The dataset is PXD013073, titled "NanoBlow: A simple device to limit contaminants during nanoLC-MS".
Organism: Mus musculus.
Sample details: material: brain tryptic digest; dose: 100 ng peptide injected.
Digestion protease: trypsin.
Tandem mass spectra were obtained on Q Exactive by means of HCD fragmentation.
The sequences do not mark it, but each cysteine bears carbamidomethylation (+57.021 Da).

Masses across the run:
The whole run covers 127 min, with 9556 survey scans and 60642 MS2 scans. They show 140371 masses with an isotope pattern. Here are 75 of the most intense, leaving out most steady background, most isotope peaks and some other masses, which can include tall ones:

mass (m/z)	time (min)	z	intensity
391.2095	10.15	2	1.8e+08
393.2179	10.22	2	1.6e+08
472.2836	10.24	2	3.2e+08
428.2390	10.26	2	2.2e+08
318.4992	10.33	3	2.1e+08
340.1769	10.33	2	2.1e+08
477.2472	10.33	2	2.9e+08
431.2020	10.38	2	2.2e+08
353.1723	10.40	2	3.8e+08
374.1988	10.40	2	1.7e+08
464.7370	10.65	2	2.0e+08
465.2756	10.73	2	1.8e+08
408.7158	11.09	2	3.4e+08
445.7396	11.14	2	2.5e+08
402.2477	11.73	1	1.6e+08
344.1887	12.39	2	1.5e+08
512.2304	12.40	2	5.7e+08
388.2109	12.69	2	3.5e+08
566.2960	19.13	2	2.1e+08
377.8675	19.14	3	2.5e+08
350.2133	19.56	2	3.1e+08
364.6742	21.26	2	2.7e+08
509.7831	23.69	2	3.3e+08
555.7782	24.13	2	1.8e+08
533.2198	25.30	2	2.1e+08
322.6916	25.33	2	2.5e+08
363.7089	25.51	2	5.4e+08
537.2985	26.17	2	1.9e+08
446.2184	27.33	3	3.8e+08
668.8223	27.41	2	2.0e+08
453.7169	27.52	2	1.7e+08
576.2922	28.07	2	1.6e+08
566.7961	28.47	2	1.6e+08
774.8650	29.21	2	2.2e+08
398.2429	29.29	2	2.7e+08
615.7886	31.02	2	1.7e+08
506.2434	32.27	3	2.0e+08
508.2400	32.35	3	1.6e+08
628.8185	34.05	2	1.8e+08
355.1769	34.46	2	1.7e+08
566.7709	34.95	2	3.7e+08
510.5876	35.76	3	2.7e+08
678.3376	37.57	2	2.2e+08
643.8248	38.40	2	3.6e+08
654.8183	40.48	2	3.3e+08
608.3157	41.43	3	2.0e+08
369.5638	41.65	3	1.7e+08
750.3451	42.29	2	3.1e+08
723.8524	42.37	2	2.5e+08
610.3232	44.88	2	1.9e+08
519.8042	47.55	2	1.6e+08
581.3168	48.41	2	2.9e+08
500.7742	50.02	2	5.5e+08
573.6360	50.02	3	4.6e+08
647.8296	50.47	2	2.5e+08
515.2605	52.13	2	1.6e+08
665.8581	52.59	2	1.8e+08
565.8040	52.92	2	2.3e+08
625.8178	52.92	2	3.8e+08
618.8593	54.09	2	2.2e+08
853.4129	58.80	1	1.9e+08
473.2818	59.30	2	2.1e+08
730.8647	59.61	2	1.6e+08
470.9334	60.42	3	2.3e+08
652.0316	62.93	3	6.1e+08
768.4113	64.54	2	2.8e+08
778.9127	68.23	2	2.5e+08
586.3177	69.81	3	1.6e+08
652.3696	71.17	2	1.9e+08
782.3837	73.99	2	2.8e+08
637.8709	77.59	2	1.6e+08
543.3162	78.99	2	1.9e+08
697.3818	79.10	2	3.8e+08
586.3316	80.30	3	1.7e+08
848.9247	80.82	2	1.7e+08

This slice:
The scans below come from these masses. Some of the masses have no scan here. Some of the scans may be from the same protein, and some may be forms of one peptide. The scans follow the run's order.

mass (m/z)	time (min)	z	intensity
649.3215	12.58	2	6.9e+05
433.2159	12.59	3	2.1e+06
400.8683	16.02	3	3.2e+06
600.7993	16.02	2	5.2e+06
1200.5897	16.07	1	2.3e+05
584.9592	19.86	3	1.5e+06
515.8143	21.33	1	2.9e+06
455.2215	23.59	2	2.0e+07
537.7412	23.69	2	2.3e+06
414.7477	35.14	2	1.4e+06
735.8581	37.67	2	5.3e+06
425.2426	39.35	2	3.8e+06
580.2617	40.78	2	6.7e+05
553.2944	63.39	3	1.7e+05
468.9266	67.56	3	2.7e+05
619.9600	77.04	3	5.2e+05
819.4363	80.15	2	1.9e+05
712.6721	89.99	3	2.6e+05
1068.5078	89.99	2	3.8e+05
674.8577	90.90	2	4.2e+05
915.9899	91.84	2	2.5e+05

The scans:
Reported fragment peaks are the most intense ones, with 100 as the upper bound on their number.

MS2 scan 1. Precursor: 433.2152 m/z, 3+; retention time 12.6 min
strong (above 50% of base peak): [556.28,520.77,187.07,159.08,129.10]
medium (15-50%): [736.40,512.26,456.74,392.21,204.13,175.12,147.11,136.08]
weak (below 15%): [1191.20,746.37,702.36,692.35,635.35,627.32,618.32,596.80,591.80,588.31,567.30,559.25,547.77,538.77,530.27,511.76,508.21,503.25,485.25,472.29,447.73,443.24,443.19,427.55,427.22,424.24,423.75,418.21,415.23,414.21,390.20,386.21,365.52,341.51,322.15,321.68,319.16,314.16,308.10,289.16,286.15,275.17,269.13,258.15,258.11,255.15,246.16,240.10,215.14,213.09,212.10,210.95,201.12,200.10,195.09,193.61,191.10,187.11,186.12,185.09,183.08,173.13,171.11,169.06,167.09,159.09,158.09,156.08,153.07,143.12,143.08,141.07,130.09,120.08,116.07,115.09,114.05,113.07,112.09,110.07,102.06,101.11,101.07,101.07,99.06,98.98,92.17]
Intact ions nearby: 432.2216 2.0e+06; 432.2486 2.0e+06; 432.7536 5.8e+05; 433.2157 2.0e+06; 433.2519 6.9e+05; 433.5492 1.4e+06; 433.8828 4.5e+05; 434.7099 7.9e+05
Assignments: 101.07 -> immonium Q, 102.06 -> immonium E, 112.09 -> immonium R-NH3, 115.09 -> internal AA-CO, 143.08 -> internal AA, 158.09 -> y1-NH3+, 159.08 -> a2+, 169.06 -> b2-H2O+, 175.12 -> y1+, 185.09 -> internal PS, 187.07 -> b2+, 193.61 -> y4++, 200.10 -> internal AQ, 212.10 -> internal GPG, 240.10 -> b3-H2O+, 258.11 -> b3+, 269.13 -> internal GPGG, 286.15 -> internal ER, 289.16 -> y3+, 314.16 -> y7++, 386.21 -> y4+, 392.21 -> y8++, 414.21 -> internal QER, 443.24 -> y5+, 447.73 -> y9-H2O++, 456.74 -> y9++, 485.25 -> internal AQER, 511.76 -> y10-H2O++, 512.26 -> y6-H2O+, 520.77 -> y10++, 530.27 -> y6+, 547.77 -> y11-NH3++, 556.28 -> y11++, 591.80 -> y12++, 627.32 -> y7+
Top candidate: DAAQERPSGPGGR (99%)
Source protein: MAP6 domain-containing protein 1 (Map6d1, Q14BB9)

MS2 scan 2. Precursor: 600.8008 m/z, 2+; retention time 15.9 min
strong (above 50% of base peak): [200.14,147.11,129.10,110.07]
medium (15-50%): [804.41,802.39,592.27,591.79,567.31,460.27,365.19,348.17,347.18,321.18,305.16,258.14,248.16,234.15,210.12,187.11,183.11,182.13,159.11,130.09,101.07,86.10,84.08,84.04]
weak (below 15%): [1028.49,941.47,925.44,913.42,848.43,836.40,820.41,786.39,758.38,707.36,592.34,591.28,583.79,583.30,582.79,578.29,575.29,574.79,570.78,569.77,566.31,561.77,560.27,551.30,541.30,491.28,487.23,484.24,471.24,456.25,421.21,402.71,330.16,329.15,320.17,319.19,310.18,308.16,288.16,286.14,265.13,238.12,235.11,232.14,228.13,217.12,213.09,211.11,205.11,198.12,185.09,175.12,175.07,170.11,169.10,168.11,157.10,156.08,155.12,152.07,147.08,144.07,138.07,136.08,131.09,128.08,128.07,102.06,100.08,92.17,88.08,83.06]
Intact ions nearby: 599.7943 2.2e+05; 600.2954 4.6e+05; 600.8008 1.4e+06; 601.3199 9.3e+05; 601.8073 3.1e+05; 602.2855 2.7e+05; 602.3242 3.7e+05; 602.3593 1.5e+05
Assignments: 84.04 -> immonium Q-NH3, 84.08 -> immonium K-NH3, 86.10 -> immonium L/I, 101.07 -> a1+, 110.07 -> immonium H, 129.10 -> y1-H2O+, 130.09 -> y1-NH3+, 147.11 -> y1+, 217.12 -> y2-NH3+, 234.15 -> y2+, 258.14 -> internal GIS, 288.16 -> y6-NH3++, 321.18 -> y3+, 402.71 -> y8++, 471.24 -> y9++, 491.28 -> y5+, 591.79 -> precursor-H2O++, 592.27 -> precursor-NH3++, 592.34 -> y6+, 707.36 -> y7+, 786.39 -> y8-H2O+, 804.41 -> y8+, 941.47 -> y9+
Top candidate: QMHPDTGISSK (90%)
Source protein: a variant or close relative of Histone H2B type 1-C/E/G (H2bc4, Q6ZWY9)

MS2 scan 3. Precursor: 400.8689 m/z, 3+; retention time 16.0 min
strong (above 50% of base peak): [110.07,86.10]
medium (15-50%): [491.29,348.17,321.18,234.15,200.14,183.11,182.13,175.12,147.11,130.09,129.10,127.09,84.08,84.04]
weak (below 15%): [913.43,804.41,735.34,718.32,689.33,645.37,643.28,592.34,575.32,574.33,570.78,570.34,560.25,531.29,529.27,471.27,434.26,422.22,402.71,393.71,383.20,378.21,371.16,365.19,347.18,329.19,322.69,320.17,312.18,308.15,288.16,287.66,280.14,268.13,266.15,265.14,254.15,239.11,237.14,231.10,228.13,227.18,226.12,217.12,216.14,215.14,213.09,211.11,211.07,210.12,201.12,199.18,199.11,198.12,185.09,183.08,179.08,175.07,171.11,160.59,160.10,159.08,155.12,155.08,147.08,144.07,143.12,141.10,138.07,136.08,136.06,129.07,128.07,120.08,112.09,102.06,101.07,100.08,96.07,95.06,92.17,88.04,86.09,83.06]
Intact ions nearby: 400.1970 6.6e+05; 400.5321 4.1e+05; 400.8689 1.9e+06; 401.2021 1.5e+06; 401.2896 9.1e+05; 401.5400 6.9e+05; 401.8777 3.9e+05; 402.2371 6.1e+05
Same neutral mass as scan 2, at another charge and at about the same time. Shared peaks include that scan's y1+, y2+, y3+, y5+, y6+, y8+ and y8++.
Assignments: 84.04 -> immonium Q-NH3, 84.08 -> immonium K-NH3, 86.10 -> immonium L/I, 88.04 -> immonium D, 101.07 -> a1+, 110.07 -> immonium H, 129.10 -> y1-H2O+, 130.09 -> y1-NH3+, 147.11 -> y1+, 216.14 -> y2-H2O+, 217.12 -> y2-NH3+, 234.15 -> y2+, 237.14 -> y5-H2O++, 287.66 -> y6-H2O++, 288.16 -> y6-NH3++, 321.18 -> y3+, 371.16 -> internal PDTG, 393.71 -> y8-H2O++, 402.71 -> y8++, 434.26 -> y4+, 491.29 -> y5+, 574.33 -> y6-H2O+, 592.34 -> y6+, 804.41 -> y8+
Top candidate: QMHPDTGISSK (90%)
Source protein: a variant or close relative of Histone H2B type 1-C/E/G (H2bc4, Q6ZWY9)

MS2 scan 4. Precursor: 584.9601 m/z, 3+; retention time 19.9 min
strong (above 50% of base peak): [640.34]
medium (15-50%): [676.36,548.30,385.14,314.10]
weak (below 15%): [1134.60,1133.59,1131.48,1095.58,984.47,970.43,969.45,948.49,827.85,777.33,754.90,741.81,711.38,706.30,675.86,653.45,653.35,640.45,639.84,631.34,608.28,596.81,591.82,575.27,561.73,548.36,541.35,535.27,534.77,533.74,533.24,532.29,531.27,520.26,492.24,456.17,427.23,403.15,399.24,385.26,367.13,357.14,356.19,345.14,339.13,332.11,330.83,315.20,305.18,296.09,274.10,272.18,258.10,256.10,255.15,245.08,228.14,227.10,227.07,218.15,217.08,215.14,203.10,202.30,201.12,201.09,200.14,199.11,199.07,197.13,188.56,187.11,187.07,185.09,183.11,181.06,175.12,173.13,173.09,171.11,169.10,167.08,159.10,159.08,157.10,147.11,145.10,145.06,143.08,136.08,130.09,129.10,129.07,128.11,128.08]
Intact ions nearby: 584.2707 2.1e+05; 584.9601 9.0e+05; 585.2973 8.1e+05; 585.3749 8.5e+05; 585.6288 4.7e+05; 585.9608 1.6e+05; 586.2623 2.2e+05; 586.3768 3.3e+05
Assignments: 129.10 -> y1-H2O+, 130.09 -> y1-NH3+, 143.08 -> internal AA, 147.11 -> y1+, 157.10 -> internal PS-CO, 159.08 -> internal SA, 167.08 -> internal PS-H2O, 169.10 -> internal AP, 185.09 -> internal PS, 200.14 -> y2-H2O+, 201.12 -> y2-NH3+, 217.08 -> a2+, 218.15 -> y2+, 227.07 -> b2-H2O+, 228.14 -> y5-H2O++, 245.08 -> b2+, 256.10 -> internal N[+0.9840]SA-H2O, 274.10 -> internal N[+0.9840]SA, 314.10 -> b3-H2O+, 315.20 -> y3+, 332.11 -> b3+, 345.14 -> internal N[+0.9840]SAA, 385.14 -> b4-H2O+, 403.15 -> b4+, 456.17 -> b5-H2O+, 548.30 -> y11++, 591.82 -> y12++, 631.34 -> y13-H2O++, 640.34 -> y13++, 675.86 -> y14++, 676.36 -> y14++ isotope, 711.38 -> y15++, 754.90 -> y16++, 1095.58 -> y11+
Top candidate: EN[+0.9840]SAAPSPGRPQSASPAK (95%)
Source protein: Paralemmin-1 (Palm, Q9Z0P4)

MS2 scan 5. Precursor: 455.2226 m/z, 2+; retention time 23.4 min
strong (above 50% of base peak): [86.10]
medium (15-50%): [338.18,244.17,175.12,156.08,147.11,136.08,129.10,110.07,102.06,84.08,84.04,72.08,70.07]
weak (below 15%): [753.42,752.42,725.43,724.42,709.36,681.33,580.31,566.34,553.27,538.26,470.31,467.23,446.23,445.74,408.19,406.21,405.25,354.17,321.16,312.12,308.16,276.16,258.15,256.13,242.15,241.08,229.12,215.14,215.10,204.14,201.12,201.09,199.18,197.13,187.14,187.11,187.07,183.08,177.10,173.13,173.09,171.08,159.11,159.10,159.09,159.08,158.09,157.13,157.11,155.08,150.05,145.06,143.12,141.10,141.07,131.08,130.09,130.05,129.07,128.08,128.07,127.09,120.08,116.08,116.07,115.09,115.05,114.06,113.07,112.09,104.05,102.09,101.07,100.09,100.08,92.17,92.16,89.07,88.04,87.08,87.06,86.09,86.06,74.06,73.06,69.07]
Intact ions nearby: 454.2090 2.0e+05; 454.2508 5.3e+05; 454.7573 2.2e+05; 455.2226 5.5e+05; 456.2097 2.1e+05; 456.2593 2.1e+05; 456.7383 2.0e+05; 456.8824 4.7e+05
Assignments: 84.04 -> immonium E-H2O, 86.10 -> immonium L/I, 102.06 -> a1+, 112.09 -> immonium R-NH3, 136.08 -> immonium Y, 157.11 -> y1-H2O+, 158.09 -> y1-NH3+, 173.09 -> a2+, 175.12 -> y1+, 183.08 -> b2-H2O+, 201.09 -> b2+, 312.12 -> b3-H2O+, 321.16 -> y2-NH3+, 338.18 -> y2+, 467.23 -> y3+, 580.31 -> y4+, 709.36 -> y5+
Top candidate: EAEIEYR (75%); else none of these (25%)
Source protein: Proton-coupled zinc antiporter SLC30A9, mitochondrial (Slc30a9, Q5IRJ6), if the peptide is right

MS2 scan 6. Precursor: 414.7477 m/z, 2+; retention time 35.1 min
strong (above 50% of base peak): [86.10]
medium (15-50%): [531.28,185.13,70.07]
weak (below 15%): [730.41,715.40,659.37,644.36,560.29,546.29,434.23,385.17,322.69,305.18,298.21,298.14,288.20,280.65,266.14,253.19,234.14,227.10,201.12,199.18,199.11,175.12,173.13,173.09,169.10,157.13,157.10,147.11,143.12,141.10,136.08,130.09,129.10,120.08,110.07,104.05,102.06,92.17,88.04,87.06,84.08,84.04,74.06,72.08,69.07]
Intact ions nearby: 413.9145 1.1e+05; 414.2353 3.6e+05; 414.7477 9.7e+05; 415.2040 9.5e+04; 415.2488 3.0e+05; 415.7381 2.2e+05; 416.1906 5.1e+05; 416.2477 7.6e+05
Assignments: 70.07 -> immonium P, 84.04 -> immonium E-H2O, 84.08 -> immonium K-NH3, 86.10 -> immonium L/I, 102.06 -> immonium E, 129.10 -> y1-H2O+, 130.09 -> y1-NH3+, 147.11 -> y1+, 157.13 -> a2+, 185.13 -> b2+, 199.11 -> internal PE-CO, 227.10 -> internal PE, 234.14 -> y2+, 266.14 -> y5++, 298.14 -> internal PEA, 298.21 -> b3+, 305.18 -> y3+, 322.69 -> y6++, 385.17 -> internal PEAS, 434.23 -> y4+, 531.28 -> y5+, 644.36 -> y6+, 715.40 -> y7+
Top candidate: IAIPEASK (99%)
Source protein: Dynactin subunit 3 (Dctn3, Q9Z0Y1)

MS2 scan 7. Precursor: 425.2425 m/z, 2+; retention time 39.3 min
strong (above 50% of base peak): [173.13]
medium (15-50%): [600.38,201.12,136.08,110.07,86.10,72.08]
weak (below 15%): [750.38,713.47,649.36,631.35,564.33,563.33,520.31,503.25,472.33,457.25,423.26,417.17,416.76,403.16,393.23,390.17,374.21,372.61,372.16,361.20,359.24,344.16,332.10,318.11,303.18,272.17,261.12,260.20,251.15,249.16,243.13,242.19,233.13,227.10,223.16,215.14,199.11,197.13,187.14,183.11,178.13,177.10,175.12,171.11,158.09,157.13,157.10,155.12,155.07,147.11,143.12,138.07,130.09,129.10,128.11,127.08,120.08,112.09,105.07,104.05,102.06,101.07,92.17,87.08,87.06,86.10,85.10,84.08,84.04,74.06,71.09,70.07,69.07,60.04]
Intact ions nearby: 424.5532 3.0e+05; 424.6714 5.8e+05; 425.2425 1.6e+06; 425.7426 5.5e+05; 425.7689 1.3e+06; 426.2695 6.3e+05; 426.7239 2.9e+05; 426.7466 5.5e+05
Assignments: 60.04 -> a1+, 70.07 -> immonium P, 84.04 -> immonium E-H2O, 84.08 -> immonium K-NH3, 86.10 -> immonium L/I, 102.06 -> immonium E, 129.10 -> y1-H2O+, 130.09 -> y1-NH3+, 136.08 -> immonium Y, 147.11 -> y1+, 173.13 -> a2+, 183.11 -> b2-H2O+, 199.11 -> internal EP-CO, 201.12 -> b2+, 215.14 -> internal IE-CO, 227.10 -> internal EP, 233.13 -> internal PY-CO, 242.19 -> y2-H2O+, 243.13 -> internal IE, 260.20 -> y2+, 261.12 -> internal PY, 372.16 -> internal EPY-H2O, 374.21 -> internal PYL, 390.17 -> internal EPY, 423.26 -> y3+, 503.25 -> internal IEPY, 520.31 -> y4+, 631.35 -> y5-H2O+, 649.36 -> y5+
Top candidate: SIEPYLK (99%)
Source protein: Succinate dehydrogenase [ubiquinone] iron-sulfur subunit, mitochondrial (Sdhb, Q9CQA3)

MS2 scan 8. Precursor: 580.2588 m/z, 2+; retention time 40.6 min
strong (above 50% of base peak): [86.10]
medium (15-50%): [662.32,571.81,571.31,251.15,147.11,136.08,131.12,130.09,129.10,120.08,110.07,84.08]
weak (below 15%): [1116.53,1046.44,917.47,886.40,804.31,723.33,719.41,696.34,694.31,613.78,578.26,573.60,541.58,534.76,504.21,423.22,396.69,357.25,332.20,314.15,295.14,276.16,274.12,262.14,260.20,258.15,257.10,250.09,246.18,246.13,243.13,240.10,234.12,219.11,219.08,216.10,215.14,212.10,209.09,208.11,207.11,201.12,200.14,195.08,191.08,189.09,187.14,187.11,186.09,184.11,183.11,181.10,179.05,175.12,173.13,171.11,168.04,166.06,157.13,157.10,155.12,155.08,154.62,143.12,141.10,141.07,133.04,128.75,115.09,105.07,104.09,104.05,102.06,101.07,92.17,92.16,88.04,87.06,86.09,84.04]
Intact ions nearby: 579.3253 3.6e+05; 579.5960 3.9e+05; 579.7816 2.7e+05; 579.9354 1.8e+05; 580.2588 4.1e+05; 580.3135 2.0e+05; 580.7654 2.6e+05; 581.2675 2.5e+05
Assignments: 84.04 -> immonium E-H2O, 84.08 -> immonium K-NH3, 86.10 -> immonium L/I, 87.06 -> immonium N, 88.04 -> immonium D, 102.06 -> immonium E, 120.08 -> immonium F, 129.10 -> y1-H2O+, 130.09 -> y1-NH3+, 133.04 -> immonium C(cam), 136.08 -> immonium Y, 147.11 -> y1+, 246.13 -> a2+, 258.15 -> y2-H2O+, 274.12 -> b2+, 276.16 -> y2+, 423.22 -> y3+, 723.33 -> y6+, 886.40 -> y7+
Top candidate: LCYNADFEK (99%)
Source protein: Glutathione S-transferase Mu 7 (Gstm7, Q80W21)

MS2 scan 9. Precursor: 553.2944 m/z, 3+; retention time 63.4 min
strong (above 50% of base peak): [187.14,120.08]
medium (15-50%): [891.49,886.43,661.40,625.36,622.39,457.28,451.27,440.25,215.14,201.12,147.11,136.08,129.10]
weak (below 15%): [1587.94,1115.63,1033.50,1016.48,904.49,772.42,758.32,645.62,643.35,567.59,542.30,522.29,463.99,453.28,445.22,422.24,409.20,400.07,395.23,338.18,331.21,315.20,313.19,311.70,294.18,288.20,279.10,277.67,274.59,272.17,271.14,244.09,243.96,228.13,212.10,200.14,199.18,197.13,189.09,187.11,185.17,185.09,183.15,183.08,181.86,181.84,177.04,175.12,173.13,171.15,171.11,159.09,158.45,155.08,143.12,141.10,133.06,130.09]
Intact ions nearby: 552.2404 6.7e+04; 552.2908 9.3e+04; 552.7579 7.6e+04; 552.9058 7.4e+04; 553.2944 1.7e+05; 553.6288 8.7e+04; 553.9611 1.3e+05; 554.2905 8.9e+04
Assignments: 120.08 -> immonium F, 129.10 -> y1-H2O+, 130.09 -> y1-NH3+, 147.11 -> y1+, 277.67 -> b5++, 294.18 -> y2+, 313.19 -> b6++, 395.23 -> y3+, 440.25 -> b4-NH3+, 457.28 -> b4+, 542.30 -> y4+, 625.36 -> b6+, 643.35 -> y5+, 886.43 -> y7+, 1016.48 -> y8-NH3+, 1033.50 -> y8+
Top candidate: KTLNPAFNETFTFK (99%)
Source protein: Synaptotagmin-2 (Syt2, P46097)

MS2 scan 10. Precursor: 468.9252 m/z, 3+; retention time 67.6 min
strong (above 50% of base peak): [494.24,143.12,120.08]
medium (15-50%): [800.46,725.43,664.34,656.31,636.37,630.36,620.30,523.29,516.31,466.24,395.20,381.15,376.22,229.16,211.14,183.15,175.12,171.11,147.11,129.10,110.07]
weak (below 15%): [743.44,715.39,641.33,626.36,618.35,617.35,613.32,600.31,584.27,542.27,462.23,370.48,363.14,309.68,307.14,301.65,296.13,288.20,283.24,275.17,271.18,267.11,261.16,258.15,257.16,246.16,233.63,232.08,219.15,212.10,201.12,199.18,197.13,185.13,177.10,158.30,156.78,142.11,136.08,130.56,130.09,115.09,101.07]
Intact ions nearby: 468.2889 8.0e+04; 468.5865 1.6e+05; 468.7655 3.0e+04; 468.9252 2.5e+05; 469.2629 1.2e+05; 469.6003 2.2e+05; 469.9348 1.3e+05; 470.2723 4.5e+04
Assignments: 101.07 -> immonium Q, 110.07 -> immonium H, 120.08 -> immonium F, 129.10 -> y1-H2O+, 130.09 -> y1-NH3+, 147.11 -> y1+, 257.16 -> y2-H2O+, 258.15 -> y2-NH3+, 275.17 -> y2+, 296.13 -> b3+, 309.68 -> y5-H2O++, 376.22 -> y3+, 395.20 -> b4+, 523.29 -> y4+, 542.27 -> b5+, 636.37 -> y5+, 656.31 -> b6+
Top candidate: SHAVFNIIFTQK (99%)
Source protein: Kinesin-like protein KIF1A (Kif1a, P33173)

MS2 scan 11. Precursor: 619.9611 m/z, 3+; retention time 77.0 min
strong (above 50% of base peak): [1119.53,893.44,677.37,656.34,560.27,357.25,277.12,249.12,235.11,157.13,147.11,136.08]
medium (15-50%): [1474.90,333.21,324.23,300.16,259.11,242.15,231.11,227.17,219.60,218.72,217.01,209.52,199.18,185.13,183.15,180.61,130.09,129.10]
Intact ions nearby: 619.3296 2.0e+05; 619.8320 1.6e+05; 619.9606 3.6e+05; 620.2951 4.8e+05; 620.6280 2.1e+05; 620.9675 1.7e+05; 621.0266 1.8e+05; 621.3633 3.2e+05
Assignments: no assignments
Top candidate: not identified

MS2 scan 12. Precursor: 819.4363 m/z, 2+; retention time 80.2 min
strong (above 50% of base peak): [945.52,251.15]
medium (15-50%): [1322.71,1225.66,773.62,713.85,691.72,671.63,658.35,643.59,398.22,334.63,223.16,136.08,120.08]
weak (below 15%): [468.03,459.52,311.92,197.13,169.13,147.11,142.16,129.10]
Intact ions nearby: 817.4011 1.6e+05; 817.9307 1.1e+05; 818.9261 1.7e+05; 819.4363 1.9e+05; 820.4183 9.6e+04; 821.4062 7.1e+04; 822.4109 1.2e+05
Assignments: no assignments
Top candidate: unidentified

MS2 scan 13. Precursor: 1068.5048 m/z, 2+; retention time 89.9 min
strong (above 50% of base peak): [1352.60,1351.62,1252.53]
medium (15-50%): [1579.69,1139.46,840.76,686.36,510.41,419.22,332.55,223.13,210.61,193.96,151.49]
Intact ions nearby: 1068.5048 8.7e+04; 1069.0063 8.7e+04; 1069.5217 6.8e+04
Assignments: 419.22 -> y4+, 1139.46 -> y10+, 1252.53 -> y11+, 1351.62 -> y12+, 1579.69 -> y14+
Top candidate: ISAEGVDIVLDCLCGDNTGK (90%)
Source protein: Synaptic vesicle membrane protein VAT-1 homolog-like (Vat1l, Q80TB8)

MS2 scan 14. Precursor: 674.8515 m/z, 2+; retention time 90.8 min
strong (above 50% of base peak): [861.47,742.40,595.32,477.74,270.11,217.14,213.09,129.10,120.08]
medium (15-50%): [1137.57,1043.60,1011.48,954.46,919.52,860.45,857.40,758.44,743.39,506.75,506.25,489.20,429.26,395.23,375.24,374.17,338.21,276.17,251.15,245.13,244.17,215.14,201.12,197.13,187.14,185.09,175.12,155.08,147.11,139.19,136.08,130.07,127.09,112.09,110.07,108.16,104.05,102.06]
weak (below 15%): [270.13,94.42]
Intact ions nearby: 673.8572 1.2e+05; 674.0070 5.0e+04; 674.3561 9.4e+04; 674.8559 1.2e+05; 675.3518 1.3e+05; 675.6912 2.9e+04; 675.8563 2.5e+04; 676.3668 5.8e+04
Assignments: 112.09 -> immonium R-NH3, 120.08 -> immonium F, 127.09 -> internal GP-CO, 136.08 -> immonium Y, 155.08 -> internal GP, 175.12 -> y1+, 185.09 -> internal PD-CO, 197.13 -> a2+, 201.12 -> internal VT, 213.09 -> internal PD, 270.11 -> internal GPD, 276.17 -> y2+, 338.21 -> b3+, 375.24 -> y3+, 395.23 -> b4+, 477.74 -> y8++, 506.25 -> y9++, 506.75 -> y9++ isotope, 595.32 -> y5+, 742.40 -> y6+, 857.40 -> y7+, 954.46 -> y8+, 1011.48 -> y9+
Top candidate: [-17.0265]-QLLGPDFGYVTR (99%)
Source protein: Protein-arginine deiminase type-2 (Padi2, Q08642)

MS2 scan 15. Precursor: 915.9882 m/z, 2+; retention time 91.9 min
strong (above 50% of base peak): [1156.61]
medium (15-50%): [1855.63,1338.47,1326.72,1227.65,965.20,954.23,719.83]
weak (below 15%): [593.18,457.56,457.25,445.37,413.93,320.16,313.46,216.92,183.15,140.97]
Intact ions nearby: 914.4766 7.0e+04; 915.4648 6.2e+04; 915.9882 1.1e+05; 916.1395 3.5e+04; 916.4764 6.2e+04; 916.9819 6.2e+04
Assignments: 320.16 -> b3+, 1156.61 -> y10+, 1227.65 -> y11+, 1326.72 -> y12+
Top candidate: AFTGQVAPAQVLEALCR (90%)
Source protein: Hydroxyacylglutathione hydrolase-like protein (Haghl, Q9DB32)

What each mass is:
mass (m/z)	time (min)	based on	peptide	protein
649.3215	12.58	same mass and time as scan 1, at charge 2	DAAQERPSGPGGR	Map6d1
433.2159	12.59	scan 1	DAAQERPSGPGGR	Map6d1
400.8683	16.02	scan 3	QMHPDTGISSK	a variant or close relative of H2bc4
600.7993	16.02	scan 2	QMHPDTGISSK	a variant or close relative of H2bc4
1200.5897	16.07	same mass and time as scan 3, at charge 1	QMHPDTGISSK	a variant or close relative of H2bc4
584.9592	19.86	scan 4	EN[+0.9840]SAAPSPGRPQSASPAK	Palm
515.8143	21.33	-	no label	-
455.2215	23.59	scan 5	EAEIEYR (uncertain)	Slc30a9, if the peptide is right
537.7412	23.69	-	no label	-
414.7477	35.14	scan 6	IAIPEASK	Dctn3
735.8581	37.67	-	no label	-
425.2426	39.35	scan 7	SIEPYLK	Sdhb
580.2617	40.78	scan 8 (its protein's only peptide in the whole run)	LCYNADFEK	Gstm7 (rests on one peptide)
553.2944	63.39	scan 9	KTLNPAFNETFTFK	Syt2
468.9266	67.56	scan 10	SHAVFNIIFTQK	Kif1a
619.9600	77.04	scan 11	no label	-
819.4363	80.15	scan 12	no label	-
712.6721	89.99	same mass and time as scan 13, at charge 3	ISAEGVDIVLDCLCGDNTGK	Vat1l
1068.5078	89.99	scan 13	ISAEGVDIVLDCLCGDNTGK	Vat1l
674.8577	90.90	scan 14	[-17.0265]-QLLGPDFGYVTR	Padi2
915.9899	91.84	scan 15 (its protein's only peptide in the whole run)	AFTGQVAPAQVLEALCR	Haghl (rests on one peptide)